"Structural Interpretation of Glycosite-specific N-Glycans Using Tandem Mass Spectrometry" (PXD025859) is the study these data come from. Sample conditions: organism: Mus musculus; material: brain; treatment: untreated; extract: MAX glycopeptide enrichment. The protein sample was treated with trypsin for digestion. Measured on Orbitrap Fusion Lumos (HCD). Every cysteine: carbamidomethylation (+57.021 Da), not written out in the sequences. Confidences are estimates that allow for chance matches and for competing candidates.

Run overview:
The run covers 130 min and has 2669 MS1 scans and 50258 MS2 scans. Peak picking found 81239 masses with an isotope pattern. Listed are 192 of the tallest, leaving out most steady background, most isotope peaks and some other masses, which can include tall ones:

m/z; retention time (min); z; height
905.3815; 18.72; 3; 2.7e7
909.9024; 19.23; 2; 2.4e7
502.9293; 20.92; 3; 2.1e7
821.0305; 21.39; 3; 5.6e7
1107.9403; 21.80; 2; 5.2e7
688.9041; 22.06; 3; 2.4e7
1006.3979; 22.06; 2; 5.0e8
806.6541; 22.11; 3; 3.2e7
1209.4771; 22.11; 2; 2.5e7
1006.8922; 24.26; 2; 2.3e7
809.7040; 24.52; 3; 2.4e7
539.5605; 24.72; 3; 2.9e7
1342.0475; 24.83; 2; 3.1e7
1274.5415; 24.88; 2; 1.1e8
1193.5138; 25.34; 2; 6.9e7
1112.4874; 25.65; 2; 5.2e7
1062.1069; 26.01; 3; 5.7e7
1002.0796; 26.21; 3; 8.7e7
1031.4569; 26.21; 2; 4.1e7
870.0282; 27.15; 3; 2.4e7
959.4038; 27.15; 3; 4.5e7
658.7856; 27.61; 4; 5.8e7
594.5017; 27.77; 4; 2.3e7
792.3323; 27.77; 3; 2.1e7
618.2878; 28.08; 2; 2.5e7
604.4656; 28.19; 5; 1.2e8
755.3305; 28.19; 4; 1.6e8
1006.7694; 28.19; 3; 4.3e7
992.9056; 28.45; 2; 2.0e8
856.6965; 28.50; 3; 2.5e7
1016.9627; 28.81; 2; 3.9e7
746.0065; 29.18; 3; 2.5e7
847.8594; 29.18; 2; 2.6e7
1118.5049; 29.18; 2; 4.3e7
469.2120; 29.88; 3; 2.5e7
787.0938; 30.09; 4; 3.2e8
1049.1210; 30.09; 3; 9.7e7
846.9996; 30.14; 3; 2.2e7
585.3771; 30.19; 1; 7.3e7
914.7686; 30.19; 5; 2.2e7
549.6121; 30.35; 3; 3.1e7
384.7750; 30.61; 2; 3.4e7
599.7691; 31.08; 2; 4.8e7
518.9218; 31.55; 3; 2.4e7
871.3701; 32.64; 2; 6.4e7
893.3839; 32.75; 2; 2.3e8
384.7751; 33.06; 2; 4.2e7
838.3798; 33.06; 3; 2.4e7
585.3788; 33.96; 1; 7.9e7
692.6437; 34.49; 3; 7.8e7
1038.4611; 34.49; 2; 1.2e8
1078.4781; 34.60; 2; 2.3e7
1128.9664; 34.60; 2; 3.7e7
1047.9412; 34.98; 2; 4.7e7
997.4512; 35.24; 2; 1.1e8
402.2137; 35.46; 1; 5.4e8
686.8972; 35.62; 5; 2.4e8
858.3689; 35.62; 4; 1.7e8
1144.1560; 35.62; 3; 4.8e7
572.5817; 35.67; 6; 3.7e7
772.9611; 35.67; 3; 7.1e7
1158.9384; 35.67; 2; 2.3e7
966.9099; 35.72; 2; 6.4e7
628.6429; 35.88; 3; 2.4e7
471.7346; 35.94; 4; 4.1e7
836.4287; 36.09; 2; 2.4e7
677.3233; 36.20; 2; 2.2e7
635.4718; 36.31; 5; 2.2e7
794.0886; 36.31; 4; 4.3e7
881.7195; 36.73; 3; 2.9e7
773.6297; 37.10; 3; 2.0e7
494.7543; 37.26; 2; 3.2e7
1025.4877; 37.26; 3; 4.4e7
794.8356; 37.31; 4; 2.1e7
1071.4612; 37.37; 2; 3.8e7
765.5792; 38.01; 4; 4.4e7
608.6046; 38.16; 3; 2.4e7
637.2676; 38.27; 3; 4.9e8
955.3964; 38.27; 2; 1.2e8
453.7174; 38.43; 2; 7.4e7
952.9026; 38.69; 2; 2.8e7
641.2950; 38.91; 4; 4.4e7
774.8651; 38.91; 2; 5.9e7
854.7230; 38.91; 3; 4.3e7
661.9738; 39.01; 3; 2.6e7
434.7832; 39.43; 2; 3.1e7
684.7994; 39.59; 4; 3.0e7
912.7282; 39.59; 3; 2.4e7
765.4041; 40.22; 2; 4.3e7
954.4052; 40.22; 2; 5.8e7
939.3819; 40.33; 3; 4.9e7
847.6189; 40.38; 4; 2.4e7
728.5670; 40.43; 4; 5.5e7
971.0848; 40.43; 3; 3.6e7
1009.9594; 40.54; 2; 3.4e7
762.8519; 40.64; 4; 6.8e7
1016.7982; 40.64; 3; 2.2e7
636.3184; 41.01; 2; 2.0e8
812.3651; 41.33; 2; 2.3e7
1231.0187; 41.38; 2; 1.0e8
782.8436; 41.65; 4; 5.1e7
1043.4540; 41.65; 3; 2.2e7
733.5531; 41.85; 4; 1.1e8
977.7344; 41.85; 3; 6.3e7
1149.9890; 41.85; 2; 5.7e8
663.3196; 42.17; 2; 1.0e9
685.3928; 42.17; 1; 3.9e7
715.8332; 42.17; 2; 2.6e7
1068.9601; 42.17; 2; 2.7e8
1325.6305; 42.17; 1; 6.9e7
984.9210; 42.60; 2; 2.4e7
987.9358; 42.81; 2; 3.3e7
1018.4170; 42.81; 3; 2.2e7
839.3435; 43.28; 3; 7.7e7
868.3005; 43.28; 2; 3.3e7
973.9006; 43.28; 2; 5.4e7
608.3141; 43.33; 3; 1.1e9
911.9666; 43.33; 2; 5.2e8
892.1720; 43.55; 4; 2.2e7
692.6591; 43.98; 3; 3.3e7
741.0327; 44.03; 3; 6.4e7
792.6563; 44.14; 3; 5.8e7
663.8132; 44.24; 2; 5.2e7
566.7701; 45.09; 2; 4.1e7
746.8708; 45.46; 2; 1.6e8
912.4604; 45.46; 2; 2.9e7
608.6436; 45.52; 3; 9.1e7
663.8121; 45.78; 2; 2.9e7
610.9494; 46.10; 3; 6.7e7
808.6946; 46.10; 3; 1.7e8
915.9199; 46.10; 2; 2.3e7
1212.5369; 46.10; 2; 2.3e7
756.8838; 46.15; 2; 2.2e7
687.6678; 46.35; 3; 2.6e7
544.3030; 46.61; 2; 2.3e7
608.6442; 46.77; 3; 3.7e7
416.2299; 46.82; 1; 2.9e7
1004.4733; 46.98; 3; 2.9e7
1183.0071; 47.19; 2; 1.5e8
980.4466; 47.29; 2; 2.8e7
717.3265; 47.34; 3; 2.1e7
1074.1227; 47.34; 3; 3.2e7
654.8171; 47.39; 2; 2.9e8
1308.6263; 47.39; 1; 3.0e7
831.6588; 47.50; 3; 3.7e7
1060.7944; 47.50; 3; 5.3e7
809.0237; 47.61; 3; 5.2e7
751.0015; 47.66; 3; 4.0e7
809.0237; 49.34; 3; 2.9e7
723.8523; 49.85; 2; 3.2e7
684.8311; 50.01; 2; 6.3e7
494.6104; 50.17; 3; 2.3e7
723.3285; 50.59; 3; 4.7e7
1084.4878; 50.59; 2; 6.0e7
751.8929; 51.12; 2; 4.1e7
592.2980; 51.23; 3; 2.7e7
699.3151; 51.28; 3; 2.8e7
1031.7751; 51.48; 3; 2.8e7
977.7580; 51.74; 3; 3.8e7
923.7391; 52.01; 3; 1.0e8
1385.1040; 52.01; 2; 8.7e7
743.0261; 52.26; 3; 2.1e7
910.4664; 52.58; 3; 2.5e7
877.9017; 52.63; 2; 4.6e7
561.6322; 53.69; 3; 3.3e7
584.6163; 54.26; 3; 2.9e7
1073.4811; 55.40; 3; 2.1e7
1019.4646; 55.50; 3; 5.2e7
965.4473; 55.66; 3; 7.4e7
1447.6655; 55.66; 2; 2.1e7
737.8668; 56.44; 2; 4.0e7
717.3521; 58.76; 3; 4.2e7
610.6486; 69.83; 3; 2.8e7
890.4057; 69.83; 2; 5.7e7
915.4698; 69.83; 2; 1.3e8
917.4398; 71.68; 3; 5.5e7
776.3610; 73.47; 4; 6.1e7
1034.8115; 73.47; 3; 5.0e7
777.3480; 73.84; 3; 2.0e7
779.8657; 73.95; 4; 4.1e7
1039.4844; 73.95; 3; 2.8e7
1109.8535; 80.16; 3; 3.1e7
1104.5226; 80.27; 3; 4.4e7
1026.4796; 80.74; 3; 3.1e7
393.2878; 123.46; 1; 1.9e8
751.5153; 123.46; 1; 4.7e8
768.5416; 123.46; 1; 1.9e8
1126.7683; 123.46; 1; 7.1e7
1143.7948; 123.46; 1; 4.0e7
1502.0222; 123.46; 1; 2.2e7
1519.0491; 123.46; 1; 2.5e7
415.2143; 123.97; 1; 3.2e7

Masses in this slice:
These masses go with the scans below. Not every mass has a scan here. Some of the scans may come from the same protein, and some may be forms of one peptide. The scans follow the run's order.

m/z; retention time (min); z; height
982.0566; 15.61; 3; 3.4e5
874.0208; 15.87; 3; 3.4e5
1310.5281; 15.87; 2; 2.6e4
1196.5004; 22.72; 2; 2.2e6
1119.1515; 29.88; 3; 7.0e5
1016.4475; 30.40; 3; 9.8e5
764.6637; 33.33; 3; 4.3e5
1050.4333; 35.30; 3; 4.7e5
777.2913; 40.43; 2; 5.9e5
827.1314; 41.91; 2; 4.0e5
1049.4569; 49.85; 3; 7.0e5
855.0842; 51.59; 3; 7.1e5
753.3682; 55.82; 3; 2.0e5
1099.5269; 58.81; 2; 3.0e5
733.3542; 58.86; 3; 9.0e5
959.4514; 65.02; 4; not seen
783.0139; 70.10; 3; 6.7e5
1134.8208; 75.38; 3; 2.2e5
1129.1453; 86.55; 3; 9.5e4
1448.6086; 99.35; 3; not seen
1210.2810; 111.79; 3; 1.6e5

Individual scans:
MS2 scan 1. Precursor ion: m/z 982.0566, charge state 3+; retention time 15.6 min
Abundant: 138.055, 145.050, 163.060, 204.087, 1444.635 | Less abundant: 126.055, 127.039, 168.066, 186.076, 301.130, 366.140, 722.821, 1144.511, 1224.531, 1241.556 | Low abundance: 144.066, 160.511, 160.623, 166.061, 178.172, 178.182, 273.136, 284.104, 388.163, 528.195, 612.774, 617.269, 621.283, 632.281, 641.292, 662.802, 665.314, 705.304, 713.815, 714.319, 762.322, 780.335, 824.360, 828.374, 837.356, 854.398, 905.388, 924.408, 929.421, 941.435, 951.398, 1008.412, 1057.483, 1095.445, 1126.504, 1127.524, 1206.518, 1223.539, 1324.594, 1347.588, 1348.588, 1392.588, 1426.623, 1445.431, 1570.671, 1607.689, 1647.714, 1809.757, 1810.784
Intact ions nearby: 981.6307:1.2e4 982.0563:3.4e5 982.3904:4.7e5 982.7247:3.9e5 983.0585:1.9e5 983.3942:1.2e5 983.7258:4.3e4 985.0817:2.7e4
Peak identities: 854.398 [y8] | 941.435 [y9] | 301.130 [b2] | 388.163 [b3] | 617.269 [b5] | 780.335 [b6] | 837.356 [b7] | 951.398 [b8] | 1008.412 [b9] | 1095.445 [b10] | 924.408 [y9-NH3] | 762.322 [b6-H2O] | 273.136 [a2] | 138.055 [HexNAc fragment oxonium] | 144.066 [HexNAc fragment oxonium] | 168.066 [HexNAc-2H2O oxonium] | 186.076 [HexNAc-H2O oxonium] | 204.087 [HexNAc oxonium] | 366.140 [HexHexNAc oxonium] | 528.195 [Hex2HexNAc oxonium] | 621.283 [Y0²⁺] | 722.821 [Y1²⁺] | 824.360 [Y2²⁺] | 905.388 [Y3²⁺] | 1241.556 [Y0] | 1444.635 [Y1] | 1647.714 [Y2] | 1809.757 [Y3]
Ranking: {"YHSQTYGN(HexNAc2Hex8)GSK": "probable"}
From: Protein OS-9 (Os9, Q8K2C7)

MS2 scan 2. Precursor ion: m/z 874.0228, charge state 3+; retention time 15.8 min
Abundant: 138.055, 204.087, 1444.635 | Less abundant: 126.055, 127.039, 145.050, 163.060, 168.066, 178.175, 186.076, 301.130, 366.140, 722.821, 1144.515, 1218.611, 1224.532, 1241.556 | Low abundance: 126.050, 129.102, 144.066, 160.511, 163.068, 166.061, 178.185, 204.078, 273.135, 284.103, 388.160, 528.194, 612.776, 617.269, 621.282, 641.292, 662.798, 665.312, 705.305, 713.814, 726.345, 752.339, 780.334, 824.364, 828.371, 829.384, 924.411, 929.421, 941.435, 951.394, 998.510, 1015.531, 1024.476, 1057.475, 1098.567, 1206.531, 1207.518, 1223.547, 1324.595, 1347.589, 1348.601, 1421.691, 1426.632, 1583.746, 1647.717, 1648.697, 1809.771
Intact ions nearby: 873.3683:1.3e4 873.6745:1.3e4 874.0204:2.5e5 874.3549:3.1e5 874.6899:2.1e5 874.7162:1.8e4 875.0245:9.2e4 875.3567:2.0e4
Peak identities: 726.345 [y7] | 941.435 [y9] | 301.130 [b2] | 388.160 [b3] | 617.269 [b5] | 780.334 [b6] | 951.394 [b8] | 129.102 [y1-H2O] | 924.411 [y9-NH3] | 273.135 [a2] | 752.339 [a6] | 138.055 [HexNAc fragment oxonium] | 144.066 [HexNAc fragment oxonium] | 168.066 [HexNAc-2H2O oxonium] | 186.076 [HexNAc-H2O oxonium] | 204.087 [HexNAc oxonium] | 366.140 [HexHexNAc oxonium] | 528.194 [Hex2HexNAc oxonium] | 621.282 [Y0²⁺] | 722.821 [Y1²⁺] | 824.364 [Y2²⁺] | 1241.556 [Y0] | 1444.635 [Y1] | 1647.717 [Y2] | 1809.771 [Y3]
Ranking: {"YHSQTYGNGSK plus an N-glycan near 1378 Da; its composition is open": "probable"}
From: Protein OS-9 (Os9, Q8K2C7)

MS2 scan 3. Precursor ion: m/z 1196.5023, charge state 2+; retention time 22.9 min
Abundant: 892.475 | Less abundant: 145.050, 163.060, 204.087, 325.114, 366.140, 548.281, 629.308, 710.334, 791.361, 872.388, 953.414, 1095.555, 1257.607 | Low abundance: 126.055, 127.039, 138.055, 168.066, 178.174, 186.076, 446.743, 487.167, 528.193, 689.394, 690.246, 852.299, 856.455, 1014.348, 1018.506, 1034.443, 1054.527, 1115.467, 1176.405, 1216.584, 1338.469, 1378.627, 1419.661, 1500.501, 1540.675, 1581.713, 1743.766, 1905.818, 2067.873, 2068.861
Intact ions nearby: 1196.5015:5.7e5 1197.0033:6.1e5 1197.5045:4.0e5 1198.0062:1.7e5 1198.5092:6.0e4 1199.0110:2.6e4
Peak identities: none
Ranking: not identified

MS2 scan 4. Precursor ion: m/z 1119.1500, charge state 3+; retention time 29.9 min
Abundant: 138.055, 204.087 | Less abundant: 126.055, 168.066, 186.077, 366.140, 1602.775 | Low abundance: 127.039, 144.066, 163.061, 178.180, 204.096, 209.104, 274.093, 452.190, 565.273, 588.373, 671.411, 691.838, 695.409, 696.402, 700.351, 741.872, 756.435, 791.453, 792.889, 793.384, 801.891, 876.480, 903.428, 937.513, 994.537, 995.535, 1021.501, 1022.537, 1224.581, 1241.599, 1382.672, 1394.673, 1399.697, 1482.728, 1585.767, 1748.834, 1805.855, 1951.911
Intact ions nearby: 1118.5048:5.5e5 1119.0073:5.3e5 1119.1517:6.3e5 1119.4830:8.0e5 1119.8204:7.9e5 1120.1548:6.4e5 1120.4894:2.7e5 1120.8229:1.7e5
Peak identities: 209.104 [b2] | 452.190 [b4] | 565.273 [b5] | 138.055 [HexNAc fragment oxonium] | 144.066 [HexNAc fragment oxonium] | 168.066 [HexNAc-2H2O oxonium] | 186.077 [HexNAc-H2O oxonium] | 204.087 [HexNAc oxonium] | 366.140 [HexHexNAc oxonium] | 700.351 [Y0²⁺] | 801.891 [Y1²⁺] | 903.428 [Y2²⁺] | 1399.697 [Y0] | 1602.775 [Y1] | 1748.834 [Y1+Fuc] | 1805.855 [Y2] | 1951.911 [Y2+Fuc]
Ranking: {"AHNELGTNSTSLR, glycosylated (about 1956 Da of glycan, composition uncertain)": "probable"}
From: Immunoglobulin superfamily containing leucine-rich repeat protein 2 (Islr2, Q5RKR3)

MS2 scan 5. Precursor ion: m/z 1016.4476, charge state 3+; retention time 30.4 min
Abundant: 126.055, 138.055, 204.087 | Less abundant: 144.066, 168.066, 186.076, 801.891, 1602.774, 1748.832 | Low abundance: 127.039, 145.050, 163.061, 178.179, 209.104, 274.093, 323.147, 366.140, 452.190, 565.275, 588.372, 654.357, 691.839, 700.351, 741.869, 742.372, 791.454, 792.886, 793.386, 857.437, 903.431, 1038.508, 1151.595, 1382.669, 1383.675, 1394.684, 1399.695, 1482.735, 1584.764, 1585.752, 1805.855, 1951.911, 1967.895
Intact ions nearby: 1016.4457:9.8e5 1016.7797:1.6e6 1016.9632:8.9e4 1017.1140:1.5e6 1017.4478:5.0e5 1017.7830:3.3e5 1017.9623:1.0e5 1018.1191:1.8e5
Peak identities: 209.104 [b2] | 323.147 [b3] | 452.190 [b4] | 565.275 [b5] | 138.055 [HexNAc fragment oxonium] | 144.066 [HexNAc fragment oxonium] | 168.066 [HexNAc-2H2O oxonium] | 186.076 [HexNAc-H2O oxonium] | 204.087 [HexNAc oxonium] | 366.140 [HexHexNAc oxonium] | 700.351 [Y0²⁺] | 801.891 [Y1²⁺] | 903.431 [Y2²⁺] | 1399.695 [Y0] | 1602.774 [Y1] | 1748.832 [Y1+Fuc] | 1805.855 [Y2] | 1951.911 [Y2+Fuc] | 1967.895 [Y3]
Ranking: {"AHNELGTNSTSLR plus an N-glycan near 1648 Da; its composition is open": "probable"}
From: Immunoglobulin superfamily containing leucine-rich repeat protein 2 (Islr2, Q5RKR3)

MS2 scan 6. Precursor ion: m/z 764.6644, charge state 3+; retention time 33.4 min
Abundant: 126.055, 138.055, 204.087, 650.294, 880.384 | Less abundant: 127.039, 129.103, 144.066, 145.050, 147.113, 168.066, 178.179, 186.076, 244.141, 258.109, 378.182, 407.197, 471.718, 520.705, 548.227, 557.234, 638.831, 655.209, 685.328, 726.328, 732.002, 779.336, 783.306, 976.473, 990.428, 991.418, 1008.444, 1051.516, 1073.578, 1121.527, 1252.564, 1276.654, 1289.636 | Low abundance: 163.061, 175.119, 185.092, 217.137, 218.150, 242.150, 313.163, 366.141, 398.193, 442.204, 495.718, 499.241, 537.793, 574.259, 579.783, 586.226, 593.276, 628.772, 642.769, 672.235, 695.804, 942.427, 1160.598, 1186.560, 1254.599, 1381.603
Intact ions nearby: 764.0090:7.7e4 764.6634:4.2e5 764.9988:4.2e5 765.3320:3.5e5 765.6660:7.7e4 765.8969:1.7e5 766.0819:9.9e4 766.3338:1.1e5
Peak identities: 147.113 [y1] | 218.150 [y2] | 378.182 [y3] | 593.276 [y5] | 650.294 [y6] | 779.336 [y7] | 880.384 [y8] | 1008.444 [y9] | 1121.527 [y10] | 1252.564 [y11] | 1381.603 [y12] | 244.141 [b2] | 655.209 [b5] | 783.306 [b6] | 520.705 [b8²⁺] | 586.226 [b9²⁺] | 642.769 [b10²⁺] | 129.103 [y1-H2O] | 990.428 [y9-H2O] | 991.418 [y9-NH3] | 495.718 [y9-H2O²⁺] | 313.163 [b3-H3PO4] | 442.204 [b4-H3PO4] | 557.234 [b5-H3PO4] | 685.328 [b6-H3PO4] | 407.197 [b7-H3PO4²⁺] | 942.427 [b8-H3PO4] | 471.718 [b8-H3PO4²⁺] | 1186.560 [b10-H3PO4] | 732.002 [parent-H3PO4³⁺] | 242.150 [internal LQ] | 258.109 [internal QE]
Ranking: {"RSS(ph)EDKQEMLQTEGSQCAK": "probable", "RS(ph)SEDKQEMLQTEGSQCAK": "unlikely"}
Same sequence; the site is what is uncertain.
From: V-type proton ATPase subunit H (Atp6v1h, Q8BVE3)

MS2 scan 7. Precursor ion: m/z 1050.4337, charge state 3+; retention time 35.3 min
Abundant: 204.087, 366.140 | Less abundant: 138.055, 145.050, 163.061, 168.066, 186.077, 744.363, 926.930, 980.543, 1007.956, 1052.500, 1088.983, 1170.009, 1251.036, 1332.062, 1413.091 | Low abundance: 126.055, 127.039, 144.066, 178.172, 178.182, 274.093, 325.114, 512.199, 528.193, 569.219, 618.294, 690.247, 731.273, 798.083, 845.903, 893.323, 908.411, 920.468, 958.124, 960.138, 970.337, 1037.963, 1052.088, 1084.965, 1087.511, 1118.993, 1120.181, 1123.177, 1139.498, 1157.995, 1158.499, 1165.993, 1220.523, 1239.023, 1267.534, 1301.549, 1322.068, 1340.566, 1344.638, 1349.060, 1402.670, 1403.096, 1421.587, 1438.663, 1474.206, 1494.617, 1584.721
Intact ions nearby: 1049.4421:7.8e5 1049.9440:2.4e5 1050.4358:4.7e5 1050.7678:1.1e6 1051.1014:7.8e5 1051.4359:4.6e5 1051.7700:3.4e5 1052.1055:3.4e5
Peak identities: none
Ranking: no reliable match

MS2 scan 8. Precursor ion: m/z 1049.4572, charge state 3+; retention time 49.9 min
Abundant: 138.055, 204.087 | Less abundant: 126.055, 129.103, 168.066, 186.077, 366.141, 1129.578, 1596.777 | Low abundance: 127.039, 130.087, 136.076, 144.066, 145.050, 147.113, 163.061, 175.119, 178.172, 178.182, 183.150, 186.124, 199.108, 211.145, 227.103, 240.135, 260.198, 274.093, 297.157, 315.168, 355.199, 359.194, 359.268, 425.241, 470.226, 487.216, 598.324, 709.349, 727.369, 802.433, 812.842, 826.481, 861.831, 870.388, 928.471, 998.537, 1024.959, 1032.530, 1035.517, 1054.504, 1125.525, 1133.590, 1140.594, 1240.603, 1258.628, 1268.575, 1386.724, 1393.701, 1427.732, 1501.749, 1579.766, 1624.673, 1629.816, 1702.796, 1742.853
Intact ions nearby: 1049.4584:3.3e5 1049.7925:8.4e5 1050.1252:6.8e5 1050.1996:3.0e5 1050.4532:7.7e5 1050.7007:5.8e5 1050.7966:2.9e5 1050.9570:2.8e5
Peak identities: 147.113 [y1] | 260.198 [y2] | 359.268 [y3] | 802.433 [y7] | 1032.530 [y9] | 1129.578 [y10] | 1258.628 [y11] | 1386.724 [y12] | 470.226 [b4] | 129.103 [y1-H2O] | 130.087 [y1-NH3] | 1240.603 [y11-H2O] | 227.103 [b2-NH3] | 138.055 [HexNAc fragment oxonium] | 144.066 [HexNAc fragment oxonium] | 168.066 [HexNAc-2H2O oxonium] | 186.077 [HexNAc-H2O oxonium] | 204.087 [HexNAc oxonium] | 274.093 [NeuAc-H2O oxonium] | 366.141 [HexHexNAc oxonium] | 1501.749 [Y0] | 199.108 [internal PT] | 355.199 [internal KEP]
Ranking: {"DKEPT(O-HexNAc3Hex1NeuAc3)EGQEEVLK": "probable"}
From: SWI/SNF complex subunit SMARCC2 (Smarcc2, Q6PDG5)

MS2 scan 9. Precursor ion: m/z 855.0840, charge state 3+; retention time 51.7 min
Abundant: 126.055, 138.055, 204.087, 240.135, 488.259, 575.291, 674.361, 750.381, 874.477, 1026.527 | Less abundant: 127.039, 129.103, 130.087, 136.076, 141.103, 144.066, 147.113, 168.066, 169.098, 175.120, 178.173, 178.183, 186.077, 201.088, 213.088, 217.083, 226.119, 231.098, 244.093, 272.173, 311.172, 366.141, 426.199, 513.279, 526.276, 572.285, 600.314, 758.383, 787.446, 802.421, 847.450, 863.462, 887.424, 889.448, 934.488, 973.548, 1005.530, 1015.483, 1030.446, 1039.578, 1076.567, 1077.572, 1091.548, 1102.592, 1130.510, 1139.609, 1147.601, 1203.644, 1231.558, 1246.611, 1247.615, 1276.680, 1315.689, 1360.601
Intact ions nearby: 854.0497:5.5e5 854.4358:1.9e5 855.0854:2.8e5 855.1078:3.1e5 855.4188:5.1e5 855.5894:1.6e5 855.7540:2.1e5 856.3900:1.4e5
Peak identities: 175.120 [y1] | 488.259 [y4] | 575.291 [y5] | 674.361 [y6] | 787.446 [y7] | 874.477 [y8] | 973.548 [y9] | 1102.592 [y10] | 1203.644 [y11] | 513.279 [b4] | 600.314 [b5] | 758.383 [b7] | 887.424 [b8] | 1015.483 [b9] | 1130.510 [b10] | 1231.558 [b11] | 1360.601 [b12]
Ranking: {"RQEVSGTEQDTETEVSLVSGQQR": "confident"}
From: Ankyrin-1 (Ank1, Q02357)

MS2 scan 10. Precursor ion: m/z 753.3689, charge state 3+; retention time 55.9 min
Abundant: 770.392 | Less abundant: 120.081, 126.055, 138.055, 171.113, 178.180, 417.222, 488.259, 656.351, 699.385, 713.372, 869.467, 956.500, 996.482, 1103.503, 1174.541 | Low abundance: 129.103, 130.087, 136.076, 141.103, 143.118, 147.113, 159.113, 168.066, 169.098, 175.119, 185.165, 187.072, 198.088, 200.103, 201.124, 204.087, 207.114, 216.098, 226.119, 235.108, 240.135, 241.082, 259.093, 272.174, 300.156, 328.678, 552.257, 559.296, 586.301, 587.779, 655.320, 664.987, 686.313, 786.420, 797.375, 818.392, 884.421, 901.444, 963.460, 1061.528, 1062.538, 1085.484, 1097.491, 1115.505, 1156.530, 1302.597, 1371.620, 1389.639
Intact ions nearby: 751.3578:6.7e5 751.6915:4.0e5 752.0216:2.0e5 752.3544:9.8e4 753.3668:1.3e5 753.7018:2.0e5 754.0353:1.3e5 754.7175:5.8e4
Peak identities: 175.119 [y1] | 417.222 [y5] | 488.259 [y6] | 559.296 [y7] | 656.351 [y8] | 328.678 [y8²⁺] | 713.372 [y9] | 770.392 [y10] | 869.467 [y11] | 956.500 [y12] | 235.108 [b2] | 586.301 [b5] | 699.385 [b6] | 786.420 [b7] | 901.444 [b8] | 1103.503 [b10] | 552.257 [b10²⁺] | 1174.541 [b11] | 587.779 [b11²⁺] | 1302.597 [b12] | 1389.639 [b13] | 1085.484 [b10-H2O] | 1156.530 [b11-H2O] | 1371.620 [b13-H2O] | 686.313 [b13-H2O²⁺] | 207.114 [a2] | 141.103 [internal PA-CO] | 169.098 [internal PA] | 187.072 [internal DA] | 198.088 [internal QS-H2O] | 200.103 [internal AQ] | 201.124 [internal SI] | 216.098 [internal QS] | 226.119 [internal GPA] | 240.135 [internal PAA] | 120.081 [Imm-F]
Ranking: {"FSITHISDSDAQSVGGPAAGAGGR": "confident"}
From: Serine/threonine-protein kinase LMTK1 (Aatk, Q80YE4)

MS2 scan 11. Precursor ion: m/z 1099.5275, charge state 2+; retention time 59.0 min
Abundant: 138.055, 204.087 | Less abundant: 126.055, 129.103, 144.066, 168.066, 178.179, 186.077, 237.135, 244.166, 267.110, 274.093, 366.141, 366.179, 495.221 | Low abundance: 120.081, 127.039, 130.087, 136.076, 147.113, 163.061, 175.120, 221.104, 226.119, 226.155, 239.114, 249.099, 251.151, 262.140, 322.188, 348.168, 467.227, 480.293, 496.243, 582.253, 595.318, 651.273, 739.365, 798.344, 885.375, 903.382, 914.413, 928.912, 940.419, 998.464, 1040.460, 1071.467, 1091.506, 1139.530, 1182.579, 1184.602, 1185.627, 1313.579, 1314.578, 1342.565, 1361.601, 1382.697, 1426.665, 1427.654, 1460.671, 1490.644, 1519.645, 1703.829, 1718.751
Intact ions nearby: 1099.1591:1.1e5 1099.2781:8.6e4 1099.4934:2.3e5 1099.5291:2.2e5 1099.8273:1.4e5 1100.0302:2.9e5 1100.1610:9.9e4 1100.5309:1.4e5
Peak identities: 147.113 [y1] | 244.166 [y2] | 480.293 [y4] | 595.318 [y5] | 1182.579 [y11] | 1382.697 [y13] | 1703.829 [y16] | 366.179 [b3] | 495.221 [b4] | 582.253 [b5] | 903.382 [b8] | 1718.751 [b16] | 129.103 [y1-H2O] | 130.087 [y1-NH3] | 226.155 [y2-H2O] | 348.168 [b3-H2O] | 651.273 [b6-H2O] | 798.344 [b7-H2O] | 885.375 [b8-H2O] | 998.464 [b9-H2O] | 467.227 [a4] | 120.081 [Imm-F]
Ranking: {"DLHESSFSLSGSQIDDHVPK": "confident"}
From: Dihydropyrimidinase-related protein 5 (Dpysl5, Q9EQF6)

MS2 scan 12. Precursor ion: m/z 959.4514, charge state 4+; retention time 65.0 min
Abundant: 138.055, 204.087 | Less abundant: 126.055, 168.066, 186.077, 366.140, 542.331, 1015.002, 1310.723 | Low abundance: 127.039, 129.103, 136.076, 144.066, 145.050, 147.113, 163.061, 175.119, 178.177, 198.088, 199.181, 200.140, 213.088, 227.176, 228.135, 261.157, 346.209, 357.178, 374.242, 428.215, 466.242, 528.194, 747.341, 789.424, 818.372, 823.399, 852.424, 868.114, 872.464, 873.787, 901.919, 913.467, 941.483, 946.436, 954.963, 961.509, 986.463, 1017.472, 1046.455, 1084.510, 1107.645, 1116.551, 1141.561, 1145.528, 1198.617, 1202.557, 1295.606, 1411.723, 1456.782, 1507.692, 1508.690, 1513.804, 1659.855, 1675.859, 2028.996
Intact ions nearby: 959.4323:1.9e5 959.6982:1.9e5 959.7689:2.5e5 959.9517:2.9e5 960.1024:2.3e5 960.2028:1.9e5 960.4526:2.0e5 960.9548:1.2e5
Peak identities: 147.113 [y1] | 261.157 [y3] | 374.242 [y4] | 852.424 [b9] | 1295.606 [b14] | 1507.692 [b16] | 129.103 [y1-H2O] | 542.331 [y6-H2O] | 136.076 [Imm-Y] | 1508.690 [b16 13C]
Ranking: {"ALEAAASHTPMGSAPDPPAPDSAYCSSSSSSSSLSVLGGK": "possible"}
From: GAS2-like protein 1 (Gas2l1, Q8JZP9), if the peptide is right

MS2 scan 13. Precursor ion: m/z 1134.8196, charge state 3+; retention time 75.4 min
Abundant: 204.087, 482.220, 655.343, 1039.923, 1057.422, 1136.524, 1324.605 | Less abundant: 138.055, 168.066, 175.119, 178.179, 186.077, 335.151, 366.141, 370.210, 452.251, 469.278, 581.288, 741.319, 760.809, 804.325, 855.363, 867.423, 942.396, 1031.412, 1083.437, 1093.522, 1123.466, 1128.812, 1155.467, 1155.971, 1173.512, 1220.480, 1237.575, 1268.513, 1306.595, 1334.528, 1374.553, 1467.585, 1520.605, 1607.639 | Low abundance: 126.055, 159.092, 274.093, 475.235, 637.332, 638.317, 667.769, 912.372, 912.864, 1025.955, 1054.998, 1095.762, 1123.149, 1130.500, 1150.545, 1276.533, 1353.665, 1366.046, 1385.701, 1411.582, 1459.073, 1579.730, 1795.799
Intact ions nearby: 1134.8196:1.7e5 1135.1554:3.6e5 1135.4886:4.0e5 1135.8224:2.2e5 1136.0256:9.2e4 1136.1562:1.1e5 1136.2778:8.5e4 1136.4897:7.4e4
Peak identities: 175.119 [y1] | 335.151 [y2] | 482.220 [y3] | 581.288 [y4] | 741.319 [y5] | 855.363 [y6] | 942.396 [y7] | 1057.422 [y8] | 1220.480 [y9] | 1334.528 [y10] | 667.769 [y10²⁺] | 1520.605 [y11] | 760.809 [y11²⁺] | 1607.639 [y12] | 804.325 [y12²⁺] | 1039.923 [y17²⁺] | 1083.437 [y18²⁺] | 1155.467 [y20²⁺] | 1268.513 [y22²⁺] | 1374.553 [y24²⁺] | 1467.585 [y26²⁺] | 370.210 [b4] | 469.278 [b5] | 655.343 [b7] | 867.423 [b9] | 1093.522 [b11] | 1150.545 [b12] | 1237.575 [b13] | 1324.605 [b14] | 1579.730 [b17] | 1795.799 [b19] | 1031.412 [y17-NH3²⁺] | 1366.046 [y24-NH3²⁺] | 1459.073 [y26-NH3²⁺] | 452.251 [b5-NH3] | 637.332 [b7-H2O] | 638.317 [b7-NH3] | 1306.595 [b14-H2O] | 1128.812 [parent-H2O³⁺] | 159.092 [Imm-W] | 1155.971 [y20²⁺ 13C]
Ranking: {"QAGLVGEPDPEGSSPGTSESWNYDSNCVFCR": "confident"}
From: Adenosine 5'-monophosphoramidase HINT3 (Hint3, Q9CPS6)

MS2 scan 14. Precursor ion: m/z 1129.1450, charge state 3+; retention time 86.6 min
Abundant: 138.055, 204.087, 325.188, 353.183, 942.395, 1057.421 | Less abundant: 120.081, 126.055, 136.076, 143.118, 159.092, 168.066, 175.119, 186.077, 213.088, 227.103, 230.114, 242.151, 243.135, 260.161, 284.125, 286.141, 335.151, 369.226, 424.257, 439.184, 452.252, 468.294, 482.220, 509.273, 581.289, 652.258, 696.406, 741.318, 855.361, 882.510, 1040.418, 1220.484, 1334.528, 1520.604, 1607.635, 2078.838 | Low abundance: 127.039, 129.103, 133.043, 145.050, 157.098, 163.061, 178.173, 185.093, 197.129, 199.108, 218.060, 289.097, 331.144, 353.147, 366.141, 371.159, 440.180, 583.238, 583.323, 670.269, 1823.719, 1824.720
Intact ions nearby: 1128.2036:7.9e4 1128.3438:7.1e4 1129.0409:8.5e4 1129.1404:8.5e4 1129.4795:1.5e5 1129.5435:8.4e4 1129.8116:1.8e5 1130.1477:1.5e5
Relative to scan 13, the neutral mass is about 17.02 Da lighter. Recurring here: scan 13's y5, y6, y7, y8, y9, y10, y11 and y12. Moved by the same mass: scan 13's b4 to 353.183, b5 to 452.252.
Peak identities: 175.119 [y1] | 335.151 [y2] | 482.220 [y3] | 581.289 [y4] | 741.318 [y5] | 371.159 [y5²⁺] | 855.361 [y6] | 942.395 [y7] | 1057.421 [y8] | 1220.484 [y9] | 1334.528 [y10] | 1520.604 [y11] | 1607.635 [y12] | 1823.719 [y14] | 2078.838 [y17] | 353.183 [b4] | 452.252 [b5] | 509.273 [b6] | 325.188 [a4] | 424.257 [a5] | 129.103 [internal VG-CO] | 157.098 [internal VG] | 185.093 [internal SP] | 199.108 [internal EP-CO] | 213.088 [internal PD] | 227.103 [internal EP] | 242.151 [internal AGL] | 284.125 [internal GEP] | 286.141 [internal VGE] | 439.184 [internal EPDP] | 583.238 [internal PDPEGS] | 120.081 [Imm-F] | 133.043 [Imm-C(cam)] | 136.076 [Imm-Y] | 159.092 [Imm-W] | 1824.720 [y14 13C]
Ranking: {"(pyro)-QAGLVGEPDPEGSSPGTSESWNYDSNCVFCR": "confident"}
From: Adenosine 5'-monophosphoramidase HINT3 (Hint3, Q9CPS6)

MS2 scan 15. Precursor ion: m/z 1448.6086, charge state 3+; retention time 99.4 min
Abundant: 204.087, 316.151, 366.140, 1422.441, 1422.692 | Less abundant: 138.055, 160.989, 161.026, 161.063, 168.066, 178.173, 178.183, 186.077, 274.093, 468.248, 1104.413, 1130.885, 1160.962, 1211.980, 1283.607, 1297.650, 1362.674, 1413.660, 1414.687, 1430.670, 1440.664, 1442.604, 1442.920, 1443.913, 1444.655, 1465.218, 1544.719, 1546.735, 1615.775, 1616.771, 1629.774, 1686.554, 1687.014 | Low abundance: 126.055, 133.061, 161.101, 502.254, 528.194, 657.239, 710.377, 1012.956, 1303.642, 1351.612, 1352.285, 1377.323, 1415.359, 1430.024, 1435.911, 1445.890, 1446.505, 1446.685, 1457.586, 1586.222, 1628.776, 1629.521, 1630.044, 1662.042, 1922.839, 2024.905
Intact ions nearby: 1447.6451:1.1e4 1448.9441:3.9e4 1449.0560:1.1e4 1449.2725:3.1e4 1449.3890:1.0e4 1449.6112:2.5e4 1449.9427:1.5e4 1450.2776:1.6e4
Peak identities: 468.248 [y4] | 710.377 [y6] | 1283.607 [y11] | 1430.670 [y12] | 1544.719 [y13] | 1615.775 [y14] | 1922.839 [y16] | 1586.222 [y27²⁺] | 1104.413 [b18²⁺] | 1160.962 [b19²⁺] | 1457.586 [b24²⁺] | 1413.660 [y12-NH3] | 1442.604 [parent-H2O³⁺] | 1442.920 [parent-NH3³⁺] | 1616.771 [y14 13C]
Ranking: {"TCNCETEDYGEKFDEN(deam)DVITCFANFETDEVELSYAK": "likely", "TCN(deam)CETEDYGEKFDENDVITCFANFETDEVELSYAK": "unlikely"}
Same sequence; the site is what is uncertain.
From: Heterogeneous nuclear ribonucleoprotein U (Hnrnpu, Q8VEK3), if the peptide is right

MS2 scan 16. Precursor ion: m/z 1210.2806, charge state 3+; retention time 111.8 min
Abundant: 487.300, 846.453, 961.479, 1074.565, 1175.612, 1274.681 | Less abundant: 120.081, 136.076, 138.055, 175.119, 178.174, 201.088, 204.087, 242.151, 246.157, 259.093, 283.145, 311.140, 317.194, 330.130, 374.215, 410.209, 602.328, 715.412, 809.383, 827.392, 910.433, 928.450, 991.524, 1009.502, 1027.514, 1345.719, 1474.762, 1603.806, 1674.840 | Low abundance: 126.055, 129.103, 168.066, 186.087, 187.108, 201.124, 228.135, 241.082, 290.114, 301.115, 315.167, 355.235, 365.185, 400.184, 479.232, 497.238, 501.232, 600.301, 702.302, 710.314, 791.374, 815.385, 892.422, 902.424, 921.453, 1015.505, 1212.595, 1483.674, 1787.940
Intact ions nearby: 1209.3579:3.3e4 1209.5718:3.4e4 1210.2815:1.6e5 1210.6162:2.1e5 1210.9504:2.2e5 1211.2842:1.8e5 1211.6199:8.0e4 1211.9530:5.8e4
Peak identities: 175.119 [y1] | 246.157 [y2] | 317.194 [y3] | 374.215 [y4] | 487.300 [y5] | 602.328 [y6] | 715.412 [y7] | 846.453 [y8] | 961.479 [y9] | 1074.565 [y10] | 1175.612 [y11] | 1274.681 [y12] | 1345.719 [y13] | 1474.762 [y14] | 1603.806 [y15] | 1674.840 [y16] | 1787.940 [y17] | 311.140 [b2] | 410.209 [b3] | 497.238 [b4] | 827.392 [b8] | 928.450 [b9] | 1027.514 [b10] | 1212.595 [b12] | 479.232 [b4-H2O] | 710.314 [b7-H2O] | 809.383 [b8-H2O] | 910.433 [b9-H2O] | 1009.502 [b10-H2O] | 1483.674 [b15-H2O] | 283.145 [a2] | 186.087 [internal NA] | 187.108 [internal VS] | 201.088 [internal AE] | 201.124 [internal VT] | 228.135 [internal VQ] | 241.082 [internal EE-H2O] | 242.151 [internal QL] | 259.093 [internal EE] | 301.115 [internal NAD] | 315.167 [internal TVN] | 330.130 [internal AEE] | 355.235 [internal QLL] | 400.184 [internal VNAD] | 120.081 [Imm-F] | 136.076 [Imm-Y]
Ranking: {"YFVSSGSVTVNADSSVQLLAEEAVTLDMLDLGAAR": "confident"}
From: ATP synthase F(1) complex subunit delta, mitochondrial (Atp5f1d, Q9D3D9)

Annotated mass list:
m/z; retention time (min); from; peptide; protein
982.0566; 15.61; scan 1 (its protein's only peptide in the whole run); YHSQTYGN(HexNAc2Hex8)GSK; Os9 (rests on one peptide)
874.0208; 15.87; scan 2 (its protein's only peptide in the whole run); YHSQTYGNGSK carrying about 1378 Da of N-glycan of unsettled composition; Os9 (rests on one peptide)
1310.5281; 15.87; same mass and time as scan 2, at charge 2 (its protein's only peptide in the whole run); YHSQTYGNGSK carrying about 1378 Da of N-glycan of unsettled composition; Os9 (rests on one peptide)
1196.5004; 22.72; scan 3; no label; -
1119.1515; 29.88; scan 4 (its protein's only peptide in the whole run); AHNELGTNSTSLR, glycosylated (about 1956 Da of glycan, composition uncertain); Islr2 (rests on one peptide)
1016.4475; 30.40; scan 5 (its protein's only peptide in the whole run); AHNELGTNSTSLR plus an N-glycan near 1648 Da; its composition is open; Islr2 (rests on one peptide)
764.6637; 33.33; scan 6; RSS(ph)EDKQEMLQTEGSQCAK (site uncertain); Atp6v1h
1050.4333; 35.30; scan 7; no label; -
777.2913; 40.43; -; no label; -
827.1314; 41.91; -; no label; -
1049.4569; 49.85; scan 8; DKEPT(O-HexNAc3Hex1NeuAc3)EGQEEVLK; Smarcc2
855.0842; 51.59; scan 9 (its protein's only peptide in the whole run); RQEVSGTEQDTETEVSLVSGQQR; Ank1 (rests on one peptide)
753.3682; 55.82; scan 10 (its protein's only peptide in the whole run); FSITHISDSDAQSVGGPAAGAGGR; Aatk (rests on one peptide)
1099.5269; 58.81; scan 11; DLHESSFSLSGSQIDDHVPK; Dpysl5
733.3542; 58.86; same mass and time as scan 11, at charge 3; DLHESSFSLSGSQIDDHVPK; Dpysl5
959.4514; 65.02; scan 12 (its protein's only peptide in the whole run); ALEAAASHTPMGSAPDPPAPDSAYCSSSSSSSSLSVLGGK (uncertain); Gas2l1, if the peptide is right (rests on one peptide)
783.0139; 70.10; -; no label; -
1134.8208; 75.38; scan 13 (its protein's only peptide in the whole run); QAGLVGEPDPEGSSPGTSESWNYDSNCVFCR; Hint3 (rests on one peptide)
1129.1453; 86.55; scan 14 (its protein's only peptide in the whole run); (pyro)-QAGLVGEPDPEGSSPGTSESWNYDSNCVFCR; Hint3 (rests on one peptide)
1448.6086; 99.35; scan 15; TCNCETEDYGEKFDEN(deam)DVITCFANFETDEVELSYAK (uncertain); Hnrnpu, if the peptide is right
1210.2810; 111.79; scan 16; YFVSSGSVTVNADSSVQLLAEEAVTLDMLDLGAAR; Atp5f1d